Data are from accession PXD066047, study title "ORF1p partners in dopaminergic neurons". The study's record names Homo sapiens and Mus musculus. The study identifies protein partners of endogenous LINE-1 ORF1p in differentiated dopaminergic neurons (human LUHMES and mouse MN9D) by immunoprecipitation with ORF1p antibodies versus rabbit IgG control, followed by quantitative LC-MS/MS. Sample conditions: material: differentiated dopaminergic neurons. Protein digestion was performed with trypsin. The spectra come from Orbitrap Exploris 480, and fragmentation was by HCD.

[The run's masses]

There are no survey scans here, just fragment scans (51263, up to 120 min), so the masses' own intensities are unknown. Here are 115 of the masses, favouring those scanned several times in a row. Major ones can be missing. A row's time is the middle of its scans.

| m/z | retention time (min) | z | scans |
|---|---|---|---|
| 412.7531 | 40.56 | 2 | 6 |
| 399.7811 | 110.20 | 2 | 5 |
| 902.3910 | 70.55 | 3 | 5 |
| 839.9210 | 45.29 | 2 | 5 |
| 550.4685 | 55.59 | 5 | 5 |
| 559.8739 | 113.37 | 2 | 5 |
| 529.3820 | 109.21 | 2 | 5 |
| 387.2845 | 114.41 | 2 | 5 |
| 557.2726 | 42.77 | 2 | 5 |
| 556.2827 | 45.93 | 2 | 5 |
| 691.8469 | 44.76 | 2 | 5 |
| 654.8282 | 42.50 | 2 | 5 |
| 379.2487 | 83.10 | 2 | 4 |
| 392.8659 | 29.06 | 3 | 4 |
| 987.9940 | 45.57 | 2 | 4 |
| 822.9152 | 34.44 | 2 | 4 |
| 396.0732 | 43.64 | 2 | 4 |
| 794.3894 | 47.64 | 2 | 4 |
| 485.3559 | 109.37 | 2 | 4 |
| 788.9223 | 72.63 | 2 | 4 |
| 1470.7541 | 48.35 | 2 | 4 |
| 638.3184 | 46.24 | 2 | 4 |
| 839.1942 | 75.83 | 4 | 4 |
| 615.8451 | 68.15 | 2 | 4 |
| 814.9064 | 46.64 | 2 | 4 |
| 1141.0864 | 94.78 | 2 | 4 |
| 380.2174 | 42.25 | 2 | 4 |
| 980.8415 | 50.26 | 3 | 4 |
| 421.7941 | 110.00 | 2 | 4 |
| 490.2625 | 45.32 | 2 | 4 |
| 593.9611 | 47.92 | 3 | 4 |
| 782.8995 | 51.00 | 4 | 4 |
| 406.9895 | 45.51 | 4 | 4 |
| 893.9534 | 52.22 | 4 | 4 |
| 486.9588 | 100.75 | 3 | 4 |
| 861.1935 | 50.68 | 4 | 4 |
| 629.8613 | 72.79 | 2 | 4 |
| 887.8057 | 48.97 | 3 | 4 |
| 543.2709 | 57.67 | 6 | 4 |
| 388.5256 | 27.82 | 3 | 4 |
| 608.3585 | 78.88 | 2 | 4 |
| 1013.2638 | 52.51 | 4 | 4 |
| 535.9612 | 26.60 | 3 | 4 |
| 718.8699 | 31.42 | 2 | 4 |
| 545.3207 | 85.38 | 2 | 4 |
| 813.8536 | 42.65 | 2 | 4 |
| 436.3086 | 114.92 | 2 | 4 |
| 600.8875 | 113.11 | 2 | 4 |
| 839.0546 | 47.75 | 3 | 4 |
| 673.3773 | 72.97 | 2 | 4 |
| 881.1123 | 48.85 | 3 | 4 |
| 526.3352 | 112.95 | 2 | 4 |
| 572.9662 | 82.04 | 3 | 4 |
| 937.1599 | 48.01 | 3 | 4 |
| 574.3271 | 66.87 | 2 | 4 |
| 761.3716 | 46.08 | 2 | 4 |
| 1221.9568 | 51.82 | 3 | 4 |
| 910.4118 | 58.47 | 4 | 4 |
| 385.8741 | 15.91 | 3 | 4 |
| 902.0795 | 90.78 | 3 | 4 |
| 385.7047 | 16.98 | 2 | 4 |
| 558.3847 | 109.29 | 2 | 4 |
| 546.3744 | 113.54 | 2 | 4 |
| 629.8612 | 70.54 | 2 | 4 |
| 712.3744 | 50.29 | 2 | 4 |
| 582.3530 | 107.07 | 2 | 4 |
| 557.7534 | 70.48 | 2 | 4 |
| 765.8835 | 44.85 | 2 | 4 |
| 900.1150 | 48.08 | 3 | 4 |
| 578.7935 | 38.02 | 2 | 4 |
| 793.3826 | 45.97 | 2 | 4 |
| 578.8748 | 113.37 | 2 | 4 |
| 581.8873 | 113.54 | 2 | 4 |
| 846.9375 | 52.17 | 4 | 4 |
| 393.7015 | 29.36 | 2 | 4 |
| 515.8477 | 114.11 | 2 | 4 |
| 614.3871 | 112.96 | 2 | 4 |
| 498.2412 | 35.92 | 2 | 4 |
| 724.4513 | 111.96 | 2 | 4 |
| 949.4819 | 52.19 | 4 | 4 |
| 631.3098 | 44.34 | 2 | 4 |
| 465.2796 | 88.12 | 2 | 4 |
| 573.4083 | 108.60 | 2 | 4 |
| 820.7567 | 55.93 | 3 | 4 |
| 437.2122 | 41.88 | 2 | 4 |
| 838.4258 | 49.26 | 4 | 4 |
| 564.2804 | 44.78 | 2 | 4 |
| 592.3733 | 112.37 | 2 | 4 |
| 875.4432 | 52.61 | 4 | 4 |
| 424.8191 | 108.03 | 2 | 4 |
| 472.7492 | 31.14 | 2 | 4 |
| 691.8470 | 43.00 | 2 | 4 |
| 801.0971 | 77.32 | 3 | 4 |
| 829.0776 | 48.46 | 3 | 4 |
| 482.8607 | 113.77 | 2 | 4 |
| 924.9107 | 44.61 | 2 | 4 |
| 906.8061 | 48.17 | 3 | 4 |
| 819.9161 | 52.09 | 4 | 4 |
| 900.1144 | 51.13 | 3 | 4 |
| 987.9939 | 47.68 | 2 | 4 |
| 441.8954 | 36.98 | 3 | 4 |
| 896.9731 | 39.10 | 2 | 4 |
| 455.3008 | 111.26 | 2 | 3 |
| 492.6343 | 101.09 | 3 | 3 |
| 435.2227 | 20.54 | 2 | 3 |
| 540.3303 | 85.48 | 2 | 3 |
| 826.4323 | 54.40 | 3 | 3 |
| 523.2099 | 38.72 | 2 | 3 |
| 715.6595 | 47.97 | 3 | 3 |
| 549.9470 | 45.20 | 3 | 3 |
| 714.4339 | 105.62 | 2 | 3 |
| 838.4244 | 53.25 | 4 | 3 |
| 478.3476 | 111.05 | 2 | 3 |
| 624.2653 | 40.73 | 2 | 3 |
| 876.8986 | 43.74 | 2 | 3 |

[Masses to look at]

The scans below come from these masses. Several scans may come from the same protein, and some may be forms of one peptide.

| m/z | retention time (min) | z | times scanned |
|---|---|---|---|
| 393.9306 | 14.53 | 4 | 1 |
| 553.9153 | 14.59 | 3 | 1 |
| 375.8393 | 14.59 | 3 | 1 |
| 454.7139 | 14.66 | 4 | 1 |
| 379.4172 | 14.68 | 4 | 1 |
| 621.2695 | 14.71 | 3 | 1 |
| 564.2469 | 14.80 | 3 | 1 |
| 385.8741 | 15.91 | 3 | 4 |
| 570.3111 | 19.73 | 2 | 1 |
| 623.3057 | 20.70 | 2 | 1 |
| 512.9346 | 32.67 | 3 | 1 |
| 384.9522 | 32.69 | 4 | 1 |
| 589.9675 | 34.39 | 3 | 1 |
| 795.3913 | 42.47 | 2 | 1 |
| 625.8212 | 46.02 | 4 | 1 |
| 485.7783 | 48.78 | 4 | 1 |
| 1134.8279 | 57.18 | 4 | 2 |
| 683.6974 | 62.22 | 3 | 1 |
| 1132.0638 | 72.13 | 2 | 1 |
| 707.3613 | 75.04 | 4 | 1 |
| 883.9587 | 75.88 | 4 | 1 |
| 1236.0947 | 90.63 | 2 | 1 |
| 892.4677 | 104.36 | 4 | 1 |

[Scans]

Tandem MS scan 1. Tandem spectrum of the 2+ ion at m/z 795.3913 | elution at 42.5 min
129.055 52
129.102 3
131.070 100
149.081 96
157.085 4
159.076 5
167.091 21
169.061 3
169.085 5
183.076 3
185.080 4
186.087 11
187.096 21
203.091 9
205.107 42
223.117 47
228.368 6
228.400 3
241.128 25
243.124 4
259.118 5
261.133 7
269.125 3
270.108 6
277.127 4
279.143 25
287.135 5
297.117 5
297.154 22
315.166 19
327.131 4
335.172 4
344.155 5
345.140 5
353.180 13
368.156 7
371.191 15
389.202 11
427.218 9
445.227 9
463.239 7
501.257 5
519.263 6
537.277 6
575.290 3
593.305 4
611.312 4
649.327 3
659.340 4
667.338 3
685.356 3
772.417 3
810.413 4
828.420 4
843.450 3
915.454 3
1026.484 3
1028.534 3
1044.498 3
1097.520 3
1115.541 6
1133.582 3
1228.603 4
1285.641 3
Candidate peptides: {"EAGGAAGSKVSEALGQGT": "90%"}
Source protein: Dermokine (DMKN, Q6E0U4)
Ions assigned: 1133.582: y12, 828.420: b10, 915.454: b11 +S, 1044.498: b12 +E, 1115.541: b13 +A, 1285.641: b15 +LG, 159.076: y2-H2O, 287.135: y3-H2O, 344.155: y4-H2O, 345.140: y4-NH3, 183.076: b2-H2O, 297.117: b4-H2O, 368.156: b5-H2O, 810.413: b10-H2O, 1026.484: b12-H2O, 1097.520: b13-H2O

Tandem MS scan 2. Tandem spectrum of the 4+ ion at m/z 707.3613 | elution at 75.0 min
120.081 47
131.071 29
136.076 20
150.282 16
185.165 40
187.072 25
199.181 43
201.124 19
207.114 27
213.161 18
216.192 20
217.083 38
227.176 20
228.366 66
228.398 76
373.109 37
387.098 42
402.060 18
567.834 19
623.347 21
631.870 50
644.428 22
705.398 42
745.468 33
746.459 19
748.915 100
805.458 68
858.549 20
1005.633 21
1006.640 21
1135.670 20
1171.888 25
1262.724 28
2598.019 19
Candidate peptides: {"LISEVDSDGDGEISFQEFLTAAKKAR": "90%"}
Source protein: Calmodulin-like protein 5 (CALML5, Q9NZT1), a common contaminant
Ions assigned: 745.468: y7, 858.549: y8 +L, 567.834: y10^2 +EF, 1262.724: y11 +Q, 631.870: y11^2, 705.398: y12^2 +F, 748.915: y13^2 +S, 805.458: y14^2 +I, 227.176: b2 +LI, 623.347: y11-NH3^2, 199.181: a2, 187.072: internal GE, 201.124: internal IS, 217.083: internal SE, 120.081: imm. F

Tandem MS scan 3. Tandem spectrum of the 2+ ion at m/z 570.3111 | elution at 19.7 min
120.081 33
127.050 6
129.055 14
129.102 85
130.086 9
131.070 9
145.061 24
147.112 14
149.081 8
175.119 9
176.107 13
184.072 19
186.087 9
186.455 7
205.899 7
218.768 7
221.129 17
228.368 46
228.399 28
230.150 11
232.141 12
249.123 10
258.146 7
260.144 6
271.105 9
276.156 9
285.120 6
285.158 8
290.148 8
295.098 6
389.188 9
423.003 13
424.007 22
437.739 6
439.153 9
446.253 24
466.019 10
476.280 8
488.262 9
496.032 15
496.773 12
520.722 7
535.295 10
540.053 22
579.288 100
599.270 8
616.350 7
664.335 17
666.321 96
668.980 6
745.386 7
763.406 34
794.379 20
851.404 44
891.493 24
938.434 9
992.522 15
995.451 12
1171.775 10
Candidate peptides: {"FTKVEMKEK": "99%"}
Source protein: LINE-1 retrotransposable element ORF1 protein (L1RE1, Q9UN81)
Ions assigned: 147.112: y1 +K, 276.156: y2 +E, 535.295: y4 +MK, 664.335: y5 +E, 763.406: y6 +V, 891.493: y7 +K, 446.253: y7^2, 496.773: y8^2 +T, 249.123: b2 +FT, 476.280: b4 +KV, 129.102: y1-H2O, 130.086: y1-NH3, 258.146: y2-H2O, 745.386: y6-H2O, 437.739: y7-NH3^2, 488.262: y8-NH3^2, 221.129: a2, 389.188: internal EMK, 120.081: imm. F

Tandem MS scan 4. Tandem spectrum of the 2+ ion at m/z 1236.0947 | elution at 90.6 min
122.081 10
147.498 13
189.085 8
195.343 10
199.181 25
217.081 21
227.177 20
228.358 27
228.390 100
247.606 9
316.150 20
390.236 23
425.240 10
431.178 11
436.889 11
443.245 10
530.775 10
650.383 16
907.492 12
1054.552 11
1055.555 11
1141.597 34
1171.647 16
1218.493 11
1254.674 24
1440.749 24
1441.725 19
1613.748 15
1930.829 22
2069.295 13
Against scan 2, this peptide measures about 355.24 Da lighter. Shared peaks include that scan's b2. Shifted by that mass: scan 2's y7 to 390.236 (y4 here), y11 to 907.492 (y8 here).
Candidate peptides: {"LISEVDSDGDGEISFQEFLTAAK": "90%"}
Source protein: Calmodulin-like protein 5 (CALML5, Q9NZT1), a common contaminant
Ions assigned: 390.236: y4, 650.383: y6 +FL, 907.492: y8 +QE, 1054.552: y9 +F, 1141.597: y10 +S, 1254.674: y11 +I, 1440.749: y13 +GE, 227.177: b2 +LI, 443.245: b4 +SE, 425.240: b4-H2O, 199.181: a2, 316.150: internal SEV, 431.178: internal SEVD, 1055.555: y9+i

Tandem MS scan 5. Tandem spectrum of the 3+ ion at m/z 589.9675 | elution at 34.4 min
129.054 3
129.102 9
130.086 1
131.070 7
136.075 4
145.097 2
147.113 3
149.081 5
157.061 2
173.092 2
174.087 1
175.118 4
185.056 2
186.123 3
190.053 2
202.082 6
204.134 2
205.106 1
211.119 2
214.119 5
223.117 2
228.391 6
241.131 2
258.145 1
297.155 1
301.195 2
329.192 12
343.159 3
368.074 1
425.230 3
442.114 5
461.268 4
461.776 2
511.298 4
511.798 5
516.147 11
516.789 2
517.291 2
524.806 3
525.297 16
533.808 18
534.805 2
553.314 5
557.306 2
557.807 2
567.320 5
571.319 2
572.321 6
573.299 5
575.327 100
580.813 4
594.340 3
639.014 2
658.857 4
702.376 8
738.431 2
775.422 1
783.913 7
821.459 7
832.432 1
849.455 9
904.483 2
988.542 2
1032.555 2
Candidate peptides: {"SNYSELREDIQTKGK": "90%"}
Source protein: LINE-1 retrotransposable element ORF1 protein (L1RE1, Q9UN81)
Ions assigned: 147.113: y1 +K, 204.134: y2 +G, 594.340: y10^2, 658.857: y11^2 +E, 702.376: y12^2 +S, 783.913: y13^2 +Y, 202.082: b2 +SN, 129.102: y1-H2O, 130.086: y1-NH3, 186.123: y2-H2O, 185.056: b2-NH3, 174.087: a2, 136.075: imm. Y

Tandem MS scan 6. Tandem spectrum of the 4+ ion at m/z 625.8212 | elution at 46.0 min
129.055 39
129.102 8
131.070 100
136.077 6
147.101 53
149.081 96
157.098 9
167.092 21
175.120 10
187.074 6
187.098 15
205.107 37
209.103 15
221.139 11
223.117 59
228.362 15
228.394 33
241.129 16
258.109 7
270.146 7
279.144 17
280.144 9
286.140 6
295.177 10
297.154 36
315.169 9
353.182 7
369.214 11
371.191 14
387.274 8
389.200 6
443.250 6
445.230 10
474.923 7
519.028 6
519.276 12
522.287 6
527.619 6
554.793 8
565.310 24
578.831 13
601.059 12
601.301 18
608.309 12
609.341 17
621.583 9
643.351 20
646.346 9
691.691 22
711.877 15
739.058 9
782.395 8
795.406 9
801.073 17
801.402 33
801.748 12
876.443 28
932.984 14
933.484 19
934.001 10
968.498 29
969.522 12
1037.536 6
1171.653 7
Candidate peptides: {"VGEAAHALGNTGHEIGRQAEDVIR": "99%"}
Source protein: Dermokine (DMKN, Q6E0U4)
Ions assigned: 175.120: y1 +R, 387.274: y3 +VI, 522.287: y9^2, 578.831: y10^2 +I, 643.351: y11^2 +E, 711.877: y12^2 +H, 474.923: y12^3, 527.619: y14^3 +TG, 876.443: y16^2 +GN, 932.984: y17^2 +L, 968.498: y18^2 +A, 691.691: y19^3 +H, 739.058: y21^3 +AA, 801.073: y23^3 +GE, 601.059: y23^4, 157.098: b2 +VG, 286.140: b3 +E, 608.309: b13^2, 969.522: y8-NH3, 782.395: y14-NH3^2, 129.102: a2, 258.109: internal GEA, 280.144: internal AAH, 801.402: y23^3+i, 933.484: y17^2+i

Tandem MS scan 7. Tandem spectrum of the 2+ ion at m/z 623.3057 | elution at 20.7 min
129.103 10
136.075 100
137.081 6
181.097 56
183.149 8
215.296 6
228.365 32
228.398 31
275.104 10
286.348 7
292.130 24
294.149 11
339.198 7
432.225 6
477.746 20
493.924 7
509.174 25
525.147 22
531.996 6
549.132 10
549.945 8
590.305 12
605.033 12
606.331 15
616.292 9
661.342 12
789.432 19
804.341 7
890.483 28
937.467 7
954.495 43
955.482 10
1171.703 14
Candidate peptides: {"YQPLQNHAKM[+15.9949]": "90%"}
Source protein: LINE-1 retrotransposable element ORF1 protein (L1RE1, Q9UN81)
Ions assigned: 294.149: y2 +KM[+15.9949], 616.292: y5 +NHA, 954.495: y8 +PLQ, 477.746: y8^2, 292.130: b2 +YQ, 890.483: y8-CH4SO, 937.467: y8-NH3, 275.104: b2-NH3, 590.305: internal PLQNH, 661.342: internal PLQNHA, 136.075: imm. Y, 137.081: imm. Y+i

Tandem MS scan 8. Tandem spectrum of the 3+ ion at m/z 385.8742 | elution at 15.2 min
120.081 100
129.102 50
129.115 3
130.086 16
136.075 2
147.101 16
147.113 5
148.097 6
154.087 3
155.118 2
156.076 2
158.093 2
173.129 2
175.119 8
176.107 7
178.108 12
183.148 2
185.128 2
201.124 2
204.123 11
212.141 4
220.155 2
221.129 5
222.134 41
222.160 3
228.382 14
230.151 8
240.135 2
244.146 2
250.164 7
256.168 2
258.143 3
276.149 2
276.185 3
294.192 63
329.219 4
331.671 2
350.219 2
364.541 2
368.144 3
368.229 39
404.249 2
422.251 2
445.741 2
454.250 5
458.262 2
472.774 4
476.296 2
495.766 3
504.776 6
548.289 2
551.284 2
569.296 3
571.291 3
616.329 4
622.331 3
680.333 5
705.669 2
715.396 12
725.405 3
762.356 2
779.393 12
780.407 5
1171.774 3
Against scan 3, this peptide measures about 15.99 Da heavier. The peaks in common include that scan's y1. Moved by the same mass, divided by the ion's charge: scan 3's y4 to 551.284, y5 to 680.333, y6 to 779.393, y7^2 to 454.250, y8^2 to 504.776.
Candidate peptides: {"FTKVEM[+15.9949]KEK": "99%"}
Source protein: LINE-1 retrotransposable element ORF1 protein (L1RE1, Q9UN81)
Ions assigned: 147.113: y1 +K, 404.249: y3 +KE, 551.284: y4 +M[+15.9949], 276.149: y4^2, 680.333: y5 +E, 779.393: y6 +V, 454.250: y7^2 +K, 504.776: y8^2 +T, 476.296: b4, 129.102: y1-H2O, 130.086: y1-NH3, 258.143: y2-H2O, 244.146: y4-CH4SO^2, 616.329: y5-CH4SO, 715.396: y6-CH4SO, 762.356: y6-NH3, 422.251: y7-CH4SO^2, 445.741: y7-NH3^2, 472.774: y8-CH4SO^2, 495.766: y8-H2O^2, 221.129: a2, 364.541: precursor-CH4SO^3, 329.219: internal TKV, 458.262: internal TKVE, 120.081: imm. F

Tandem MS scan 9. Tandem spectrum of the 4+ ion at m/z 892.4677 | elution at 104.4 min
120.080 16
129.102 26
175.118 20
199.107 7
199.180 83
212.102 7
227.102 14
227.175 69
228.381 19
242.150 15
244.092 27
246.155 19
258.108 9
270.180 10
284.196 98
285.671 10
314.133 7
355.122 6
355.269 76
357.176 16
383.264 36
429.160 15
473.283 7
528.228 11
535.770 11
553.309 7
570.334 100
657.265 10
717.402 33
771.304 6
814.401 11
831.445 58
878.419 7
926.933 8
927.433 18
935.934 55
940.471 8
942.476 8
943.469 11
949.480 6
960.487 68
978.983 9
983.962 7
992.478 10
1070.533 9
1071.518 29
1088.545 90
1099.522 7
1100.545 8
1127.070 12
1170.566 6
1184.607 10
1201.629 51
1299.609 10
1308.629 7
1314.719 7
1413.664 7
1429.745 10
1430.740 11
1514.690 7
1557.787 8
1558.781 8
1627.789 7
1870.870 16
Candidate peptides: {"LIGVPESDVENGTKLENTLQDIIQENFPNLAR": "90%"}
Source protein: LINE-1 retrotransposable element ORF1 protein (L1RE1, Q9UN81)
Ions assigned: 175.118: y1 +R, 246.155: y2 +A, 473.283: y4 +NL, 570.334: y5 +P, 285.671: y5^2, 717.402: y6 +F, 831.445: y7 +N, 960.487: y8 +E, 1088.545: y9 +Q, 1201.629: y10 +I, 1314.719: y11 +I, 1429.745: y12 +D, 1557.787: y13 +Q, 227.175: b2 +LI, 284.196: b3 +G, 383.264: b4 +V, 1127.070: b21^2, 553.309: y5-NH3, 942.476: y8-H2O, 943.469: y8-NH3, 1070.533: y9-H2O, 1071.518: y9-NH3, 535.770: y9-H2O^2, 1184.607: y10-NH3, 940.471: b18-NH3^2, 199.180: a2, 355.269: a4, 199.107: internal PE-CO, 212.102: internal PN, 227.102: internal PE, 242.150: internal LQ, 244.092: internal EN, 258.108: internal QE, 270.180: internal IGV, 314.133: internal PES, 357.176: internal LEN, 429.160: internal PESD, 528.228: internal PESDV, 120.080: imm. F, 1430.740: y12+i, 1558.781: y13+i

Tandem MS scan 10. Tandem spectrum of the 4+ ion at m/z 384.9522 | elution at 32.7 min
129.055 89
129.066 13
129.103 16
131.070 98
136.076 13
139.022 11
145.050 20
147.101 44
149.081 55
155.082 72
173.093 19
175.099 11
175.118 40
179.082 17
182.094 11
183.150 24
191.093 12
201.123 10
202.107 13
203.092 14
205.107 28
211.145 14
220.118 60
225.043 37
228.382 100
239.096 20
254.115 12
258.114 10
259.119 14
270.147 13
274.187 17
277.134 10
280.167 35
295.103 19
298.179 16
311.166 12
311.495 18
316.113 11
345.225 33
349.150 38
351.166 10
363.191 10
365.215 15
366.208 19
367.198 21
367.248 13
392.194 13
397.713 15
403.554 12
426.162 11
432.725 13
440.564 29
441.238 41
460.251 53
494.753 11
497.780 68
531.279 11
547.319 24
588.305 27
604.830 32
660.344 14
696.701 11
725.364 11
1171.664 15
Candidate peptides: {"QAEDVIRHGADAVR": "99%"}
Source protein: Dermokine (DMKN, Q6E0U4)
Ions assigned: 175.118: y1 +R, 274.187: y2 +V, 345.225: y3 +A, 460.251: y4 +D, 531.279: y5 +A, 588.305: y6 +G, 725.364: y7 +H, 363.191: y7^2, 441.238: y8^2 +R, 497.780: y9^2 +I, 547.319: y10^2 +V, 365.215: y10^3, 604.830: y11^2 +D, 403.554: y11^3, 432.725: y8-NH3^2, 660.344: y12-H2O^2, 182.094: b2-H2O, 426.162: b4-H2O, 397.713: b7-H2O^2, 494.753: b9-H2O^2, 316.113: internal AED

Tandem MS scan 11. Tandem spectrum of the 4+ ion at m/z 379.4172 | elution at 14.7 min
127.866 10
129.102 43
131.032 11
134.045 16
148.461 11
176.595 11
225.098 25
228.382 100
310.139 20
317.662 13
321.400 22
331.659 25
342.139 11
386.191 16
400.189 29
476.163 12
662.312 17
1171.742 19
Candidate peptides: {"HSGSRHHEASSHAD": "90%"}
Source protein: Filaggrin (FLG, P20930), a common contaminant
Ions assigned: 134.045: y1 +D, 342.139: y3 +HA, 225.098: b2 +HS, 662.312: b6, 331.659: b6^2, 400.189: b7^2 +H, 310.139: b8^3 +E

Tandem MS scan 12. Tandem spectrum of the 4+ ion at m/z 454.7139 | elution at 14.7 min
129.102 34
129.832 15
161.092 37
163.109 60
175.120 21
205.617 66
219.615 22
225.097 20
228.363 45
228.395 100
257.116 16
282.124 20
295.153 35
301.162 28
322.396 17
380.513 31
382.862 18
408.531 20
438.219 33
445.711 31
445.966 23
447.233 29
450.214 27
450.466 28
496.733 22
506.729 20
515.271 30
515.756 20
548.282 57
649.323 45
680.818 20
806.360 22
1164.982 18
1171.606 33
Candidate peptides: {"RSGHSGSHHSHTTSQGR": "90%"}
Source protein: Filaggrin (FLG, P20930), a common contaminant
Ions assigned: 175.120: y1 +R, 447.233: y4 +SQG, 548.282: y5 +T, 649.323: y6 +T, 301.162: b3 +RSG, 438.219: b4 +H, 219.615: b4^2, 806.360: b8, 496.733: y9-H2O^2, 680.818: y13-H2O^2, 506.729: b10-H2O^2, 450.214: precursor-H2O^4, 450.466: precursor-NH3^4

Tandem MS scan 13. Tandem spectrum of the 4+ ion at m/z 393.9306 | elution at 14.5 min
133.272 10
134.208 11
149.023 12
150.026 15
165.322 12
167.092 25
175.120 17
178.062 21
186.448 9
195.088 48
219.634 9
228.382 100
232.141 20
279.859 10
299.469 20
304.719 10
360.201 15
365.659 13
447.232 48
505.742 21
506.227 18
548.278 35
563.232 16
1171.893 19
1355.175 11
Relative to scan 12, this peptide measures about 243.13 Da lighter. Recurring here: scan 12's y1, y4 and y5. Moved by the same mass: that scan's b4 to 195.088 (b2 here), b8 to 563.232 (b6 here).
Candidate peptides: {"GHSGSHHSHTTSQGR": "99%"}
Source protein: Filaggrin (FLG, P20930), a common contaminant
Ions assigned: 175.120: y1 +R, 232.141: y2 +G, 360.201: y3 +Q, 447.232: y4 +S, 548.278: y5 +T, 505.742: y9^2, 195.088: b2 +GH, 563.232: b6, 167.092: a2

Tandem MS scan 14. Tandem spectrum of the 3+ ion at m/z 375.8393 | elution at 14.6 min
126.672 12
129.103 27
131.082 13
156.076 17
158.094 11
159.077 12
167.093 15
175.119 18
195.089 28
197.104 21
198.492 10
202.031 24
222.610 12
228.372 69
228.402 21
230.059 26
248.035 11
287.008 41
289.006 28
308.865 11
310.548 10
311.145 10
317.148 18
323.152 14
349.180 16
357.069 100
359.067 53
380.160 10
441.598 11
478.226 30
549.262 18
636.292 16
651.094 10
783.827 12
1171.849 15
Candidate peptides: {"ASHGHSAESSR": "99%"}
Source protein: Filaggrin (FLG, P20930), a common contaminant
Ions assigned: 175.119: y1 +R, 349.180: y3 +SS, 478.226: y4 +E, 549.262: y5 +A, 636.292: y6 +S, 323.152: y9^3 +HGH, 159.077: b2 +AS, 158.094: y1-NH3, 380.160: b8-H2O^2, 131.082: a2

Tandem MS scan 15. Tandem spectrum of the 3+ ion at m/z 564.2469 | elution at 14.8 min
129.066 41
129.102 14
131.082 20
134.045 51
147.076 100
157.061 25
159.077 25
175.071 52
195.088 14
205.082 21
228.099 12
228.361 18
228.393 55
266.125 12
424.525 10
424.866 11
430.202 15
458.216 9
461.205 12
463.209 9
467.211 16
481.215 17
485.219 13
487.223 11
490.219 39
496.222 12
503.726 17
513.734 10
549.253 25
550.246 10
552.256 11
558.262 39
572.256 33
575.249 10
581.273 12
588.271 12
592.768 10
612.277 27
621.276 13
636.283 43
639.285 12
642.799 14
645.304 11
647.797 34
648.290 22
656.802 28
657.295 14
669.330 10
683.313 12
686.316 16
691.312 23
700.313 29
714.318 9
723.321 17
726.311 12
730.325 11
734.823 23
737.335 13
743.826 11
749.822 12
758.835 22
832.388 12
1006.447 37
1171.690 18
Candidate peptides: {"SSAGERHGSHHQQSAD": "99%"}
Source protein: Filaggrin (FLG, P20930), a common contaminant
Ions assigned: 134.045: y1 +D, 205.082: y2 +A, 723.321: y13^2, 758.835: y14^2 +A, 175.071: b2 +SS, 588.271: b6, 1006.447: b10, 503.726: b10^2, 572.256: b11^2 +H, 636.283: b12^2 +Q, 700.313: b13^2 +Q, 743.826: b14^2 +S, 621.276: y11-H2O^2, 714.318: y13-H2O^2, 749.822: y14-H2O^2, 157.061: b2-H2O, 228.099: b3-H2O, 691.312: b13-H2O^2, 734.823: b14-H2O^2, 147.076: a2, 129.066: internal AG, 131.082: internal SA-CO, 159.077: internal SA, 195.088: internal HG, 266.125: internal HQ, 481.215: internal HQQS, 490.219: internal SHHQ

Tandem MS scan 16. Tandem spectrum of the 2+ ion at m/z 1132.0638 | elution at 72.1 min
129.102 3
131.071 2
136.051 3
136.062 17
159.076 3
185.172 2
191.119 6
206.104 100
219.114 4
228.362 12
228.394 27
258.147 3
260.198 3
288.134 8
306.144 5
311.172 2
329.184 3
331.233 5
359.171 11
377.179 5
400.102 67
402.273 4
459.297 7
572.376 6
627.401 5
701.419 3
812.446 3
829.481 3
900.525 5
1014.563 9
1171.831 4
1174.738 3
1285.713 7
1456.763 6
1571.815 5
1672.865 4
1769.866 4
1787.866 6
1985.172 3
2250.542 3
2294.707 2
Candidate peptides: {"AFSAVDTDGNGTINAQELGAALK": "99%"}
Source protein: Calmodulin-like protein 5 (CALML5, Q9NZT1), a common contaminant
Ions assigned: 260.198: y2 +LK, 331.233: y3 +A, 402.273: y4 +A, 459.297: y5 +G, 572.376: y6 +L, 701.419: y7 +E, 829.481: y8 +Q, 900.525: y9 +A, 1014.563: y10 +N, 1285.713: y13 +GTI, 1456.763: y15 +GN, 1571.815: y16 +D, 1672.865: y17 +T, 1787.866: y18 +D, 219.114: b2 +AF, 306.144: b3 +S, 377.179: b4 +A, 129.102: y1-H2O, 812.446: y8-NH3, 1769.866: y18-H2O, 288.134: b3-H2O, 359.171: b4-H2O, 191.119: a2, 258.147: internal SAV, 311.172: internal TIN-H2O, 329.184: internal TIN

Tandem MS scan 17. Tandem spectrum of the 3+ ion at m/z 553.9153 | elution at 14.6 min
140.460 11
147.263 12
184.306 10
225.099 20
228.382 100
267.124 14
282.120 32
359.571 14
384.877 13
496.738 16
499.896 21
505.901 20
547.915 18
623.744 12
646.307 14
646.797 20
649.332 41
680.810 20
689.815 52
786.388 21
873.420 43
Candidate peptides: {"SGHSGSHHSHTTSQGR": "90%"}
Source protein: Filaggrin (FLG, P20930), a common contaminant
Ions assigned: 649.332: y6, 786.388: y7 +H, 873.420: y8 +S, 646.307: y12^2, 689.815: y13^2 +S, 505.901: y14^3 +H, 282.120: b3 +SGH, 496.738: y9-H2O^2, 680.810: y13-H2O^2, 547.915: precursor-H2O^3, 225.099: internal HS

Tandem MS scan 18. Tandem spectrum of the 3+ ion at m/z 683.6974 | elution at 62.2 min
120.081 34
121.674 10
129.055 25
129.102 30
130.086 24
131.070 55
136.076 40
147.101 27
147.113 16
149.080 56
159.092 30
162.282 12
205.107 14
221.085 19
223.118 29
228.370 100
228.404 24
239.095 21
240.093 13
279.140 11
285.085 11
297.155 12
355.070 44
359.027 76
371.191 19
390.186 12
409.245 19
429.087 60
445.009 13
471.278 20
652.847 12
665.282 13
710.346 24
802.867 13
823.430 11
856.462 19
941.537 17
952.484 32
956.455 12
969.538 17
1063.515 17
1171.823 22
Candidate peptides: {"IKRNEQSLQEIWDYVK": "90%"}
Source protein: LINE-1 retrotransposable element ORF1 protein (L1RE1, Q9UN81)
Ions assigned: 147.113: y1 +K, 409.245: y3 +YV, 710.346: y5 +WD, 823.430: y6 +I, 952.484: y7 +E, 856.462: b7, 969.538: b8 +L, 129.102: y1-H2O, 130.086: y1-NH3, 1063.515: y8-NH3, 371.191: internal LQE, 136.076: imm. Y, 159.092: imm. W

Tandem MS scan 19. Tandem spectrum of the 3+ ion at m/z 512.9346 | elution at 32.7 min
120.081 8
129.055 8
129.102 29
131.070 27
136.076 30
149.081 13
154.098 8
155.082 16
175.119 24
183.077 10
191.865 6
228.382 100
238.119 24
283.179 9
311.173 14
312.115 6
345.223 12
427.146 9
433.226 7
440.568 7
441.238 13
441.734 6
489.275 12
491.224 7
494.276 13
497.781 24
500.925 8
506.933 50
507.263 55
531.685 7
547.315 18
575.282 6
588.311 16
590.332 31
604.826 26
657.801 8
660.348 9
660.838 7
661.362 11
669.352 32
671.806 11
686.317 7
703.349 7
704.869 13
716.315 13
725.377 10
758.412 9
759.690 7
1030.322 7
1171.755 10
Same neutral mass as scan 10, at another charge and at about the same time. The peaks in common include that scan's y1, y3, y6, y7, y8^2, y9^2, y10^2 and y11^2.
Candidate peptides: {"QAEDVIRHGADAVR": "99%"}
Source protein: Dermokine (DMKN, Q6E0U4)
Ions assigned: 175.119: y1 +R, 345.223: y3 +AV, 588.311: y6 +GAD, 725.377: y7 +H, 441.238: y8^2 +R, 497.781: y9^2 +I, 547.315: y10^2 +V, 604.826: y11^2 +D, 669.352: y12^2 +E, 704.869: y13^2 +A, 660.348: y12-H2O^2, 660.838: y12-NH3^2, 183.077: b2-NH3, 427.146: b4-NH3, 506.933: precursor-H2O^3, 507.263: precursor-NH3^3

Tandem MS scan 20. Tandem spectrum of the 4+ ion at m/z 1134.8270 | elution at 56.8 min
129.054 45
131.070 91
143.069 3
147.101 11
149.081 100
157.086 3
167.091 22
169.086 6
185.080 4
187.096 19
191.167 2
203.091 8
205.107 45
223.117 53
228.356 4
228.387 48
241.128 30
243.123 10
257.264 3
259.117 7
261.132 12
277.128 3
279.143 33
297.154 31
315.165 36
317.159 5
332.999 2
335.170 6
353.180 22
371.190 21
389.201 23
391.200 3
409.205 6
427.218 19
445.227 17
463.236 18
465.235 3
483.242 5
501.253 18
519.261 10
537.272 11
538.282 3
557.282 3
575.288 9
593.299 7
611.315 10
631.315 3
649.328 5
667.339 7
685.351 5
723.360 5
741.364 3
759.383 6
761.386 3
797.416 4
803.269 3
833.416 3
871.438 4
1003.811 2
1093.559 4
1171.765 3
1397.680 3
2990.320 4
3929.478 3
Candidate peptides: no reliable match

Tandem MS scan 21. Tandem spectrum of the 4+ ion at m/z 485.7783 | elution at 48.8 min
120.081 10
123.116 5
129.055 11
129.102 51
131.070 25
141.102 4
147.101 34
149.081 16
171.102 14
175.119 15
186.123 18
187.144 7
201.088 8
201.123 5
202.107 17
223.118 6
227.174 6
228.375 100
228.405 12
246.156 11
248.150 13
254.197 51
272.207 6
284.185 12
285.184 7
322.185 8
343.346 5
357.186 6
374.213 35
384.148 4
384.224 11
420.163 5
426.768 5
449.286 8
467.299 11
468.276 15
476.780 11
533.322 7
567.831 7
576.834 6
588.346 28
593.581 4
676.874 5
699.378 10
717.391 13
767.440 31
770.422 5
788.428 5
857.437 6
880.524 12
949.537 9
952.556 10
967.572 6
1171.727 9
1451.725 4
Candidate peptides: {"GKPIRLTADLSAETLQAR": "99%"}
Source protein: LINE-1 retrotransposable element ORF1 protein (L1RE1, Q9UN81)
Ions assigned: 175.119: y1 +R, 246.156: y2 +A, 374.213: y3 +Q, 588.346: y5 +TL, 717.391: y6 +E, 788.428: y7 +A, 186.123: b2 +GK, 952.556: b9, 476.780: b9^2, 533.322: b10^2 +L, 576.834: b11^2 +S, 676.874: b13^2 +AE, 357.186: y3-NH3, 699.378: y6-H2O, 770.422: y7-H2O, 857.437: y8-H2O, 468.276: b9-NH3^2, 567.831: b11-H2O^2

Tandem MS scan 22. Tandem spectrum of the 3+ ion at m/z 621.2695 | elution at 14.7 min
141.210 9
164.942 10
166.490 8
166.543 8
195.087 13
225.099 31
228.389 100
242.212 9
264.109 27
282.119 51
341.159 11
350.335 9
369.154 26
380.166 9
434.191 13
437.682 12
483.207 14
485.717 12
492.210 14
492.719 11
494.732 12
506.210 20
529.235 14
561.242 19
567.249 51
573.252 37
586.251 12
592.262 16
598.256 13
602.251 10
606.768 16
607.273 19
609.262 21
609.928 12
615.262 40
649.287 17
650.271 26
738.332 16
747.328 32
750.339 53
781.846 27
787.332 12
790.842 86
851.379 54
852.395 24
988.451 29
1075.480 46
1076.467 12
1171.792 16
Against scan 17, the neutral mass is about 202.06 Da heavier. Shared peaks include scan 17's b3. Shifted by that mass, divided by the ion's charge: scan 17's y6 to 851.379 (y8 here), y7 to 988.451 (y9 here), y8 to 1075.480 (y10 here), y12^2 to 747.328 (y14^2 here), y13^2 to 790.842 (y15^2 here).
Candidate peptides: {"SGHSGSHHSHTTSQGRSD": "99%"}
Source protein: Filaggrin (FLG, P20930), a common contaminant
Ions assigned: 434.191: y4, 649.287: y6 +SQ, 750.339: y7 +T, 851.379: y8 +T, 988.451: y9 +H, 494.732: y9^2, 1075.480: y10 +S, 606.768: y11^2 +H, 747.328: y14^2 +GSH, 790.842: y15^2 +S, 573.252: y16^3 +H, 592.262: y17^3 +G, 282.119: b3 +SGH, 369.154: b4 +S, 650.271: b7 +GSH, 787.332: b8 +H, 437.682: b9^2 +S, 506.210: b10^2 +H, 485.717: y9-H2O^2, 529.235: y10-H2O^2, 738.332: y14-H2O^2, 781.846: y15-H2O^2, 264.109: b3-H2O, 598.256: b12-H2O^2, 341.159: a4, 615.262: precursor-H2O^3, 195.087: internal GH, 225.099: internal HS, 607.273: y11^2+i

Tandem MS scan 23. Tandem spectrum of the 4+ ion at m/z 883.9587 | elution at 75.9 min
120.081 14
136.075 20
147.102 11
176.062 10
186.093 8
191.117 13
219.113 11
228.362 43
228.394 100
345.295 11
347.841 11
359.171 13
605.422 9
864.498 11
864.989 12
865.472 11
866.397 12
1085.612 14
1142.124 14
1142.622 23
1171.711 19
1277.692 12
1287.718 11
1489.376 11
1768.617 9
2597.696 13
Candidate peptides: {"AFSAVDTDGNGTINAQELGAALKATGKNLSEAQLR with an M+1 precursor": "55%"}
Source protein: Calmodulin-like protein 5 (CALML5, Q9NZT1), a common contaminant, if the peptide is right
Ions assigned: 1287.718: y12, 864.498: y17^2, 1142.124: y22^2, 1277.692: y25^2 +GTI, 219.113: b2 +AF, 359.171: b4-H2O, 191.117: a2, 120.081: imm. F, 1142.622: y22^2+i

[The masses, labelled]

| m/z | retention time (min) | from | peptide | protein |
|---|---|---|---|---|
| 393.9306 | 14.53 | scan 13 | GHSGSHHSHTTSQGR | FLG, a contaminant |
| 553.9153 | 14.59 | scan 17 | SGHSGSHHSHTTSQGR | FLG, a contaminant |
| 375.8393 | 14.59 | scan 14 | ASHGHSAESSR | FLG, a contaminant |
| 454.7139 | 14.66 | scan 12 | RSGHSGSHHSHTTSQGR | FLG, a contaminant |
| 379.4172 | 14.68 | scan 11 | HSGSRHHEASSHAD | FLG, a contaminant |
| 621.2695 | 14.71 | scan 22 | SGHSGSHHSHTTSQGRSD | FLG, a contaminant |
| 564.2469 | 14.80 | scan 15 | SSAGERHGSHHQQSAD | FLG, a contaminant |
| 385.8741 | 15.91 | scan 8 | FTKVEM[+15.9949]KEK | L1RE1 |
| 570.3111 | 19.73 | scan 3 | FTKVEMKEK | L1RE1 |
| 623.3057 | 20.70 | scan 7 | YQPLQNHAKM[+15.9949] | L1RE1 |
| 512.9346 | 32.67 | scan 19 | QAEDVIRHGADAVR | DMKN |
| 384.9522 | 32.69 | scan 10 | QAEDVIRHGADAVR | DMKN |
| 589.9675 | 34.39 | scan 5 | SNYSELREDIQTKGK | L1RE1 |
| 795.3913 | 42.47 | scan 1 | EAGGAAGSKVSEALGQGT | DMKN |
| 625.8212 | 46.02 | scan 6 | VGEAAHALGNTGHEIGRQAEDVIR | DMKN |
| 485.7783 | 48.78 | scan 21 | GKPIRLTADLSAETLQAR | L1RE1 |
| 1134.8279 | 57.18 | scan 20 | not assigned | - |
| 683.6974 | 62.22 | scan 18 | IKRNEQSLQEIWDYVK | L1RE1 |
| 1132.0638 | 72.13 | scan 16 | AFSAVDTDGNGTINAQELGAALK | CALML5, a contaminant |
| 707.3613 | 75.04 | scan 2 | LISEVDSDGDGEISFQEFLTAAKKAR | CALML5, a contaminant |
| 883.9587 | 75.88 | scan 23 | AFSAVDTDGNGTINAQELGAALKATGKNLSEAQLR with an M+1 precursor (uncertain) | CALML5, a contaminant, if the peptide is right |
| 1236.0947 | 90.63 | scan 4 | LISEVDSDGDGEISFQEFLTAAK | CALML5, a contaminant |
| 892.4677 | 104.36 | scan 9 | LIGVPESDVENGTKLENTLQDIIQENFPNLAR | L1RE1 |

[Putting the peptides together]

- Scans 1, 6, 10 and 19: 3 peptides of Dermokine (DMKN, Q6E0U4). These scans cover residues 58-75 and 99-129 of its 476 residues.
- Scans 2, 4 and 16: 3 peptides of Calmodulin-like protein 5 (CALML5, Q9NZT1), a common contaminant. These scans cover residues 16-38 and 52-77 of its 146 residues. Scan 23 may belong here too.
- Scans 3, 5, 7, 8, 9, 18 and 21: 6 peptides of LINE-1 retrotransposable element ORF1 protein (L1RE1, Q9UN81). These scans cover residues 50-64, 139-154, 160-191, 221-229, 244-261 and 329-338 of its 338 residues.
- Scans 11, 12, 13, 14, 15, 17 and 22: 7 peptides of Filaggrin (FLG, P20930), a common contaminant. These scans cover residues 538-556, 908-921, 1641-1651 and 2324-2339 of its 4061 residues.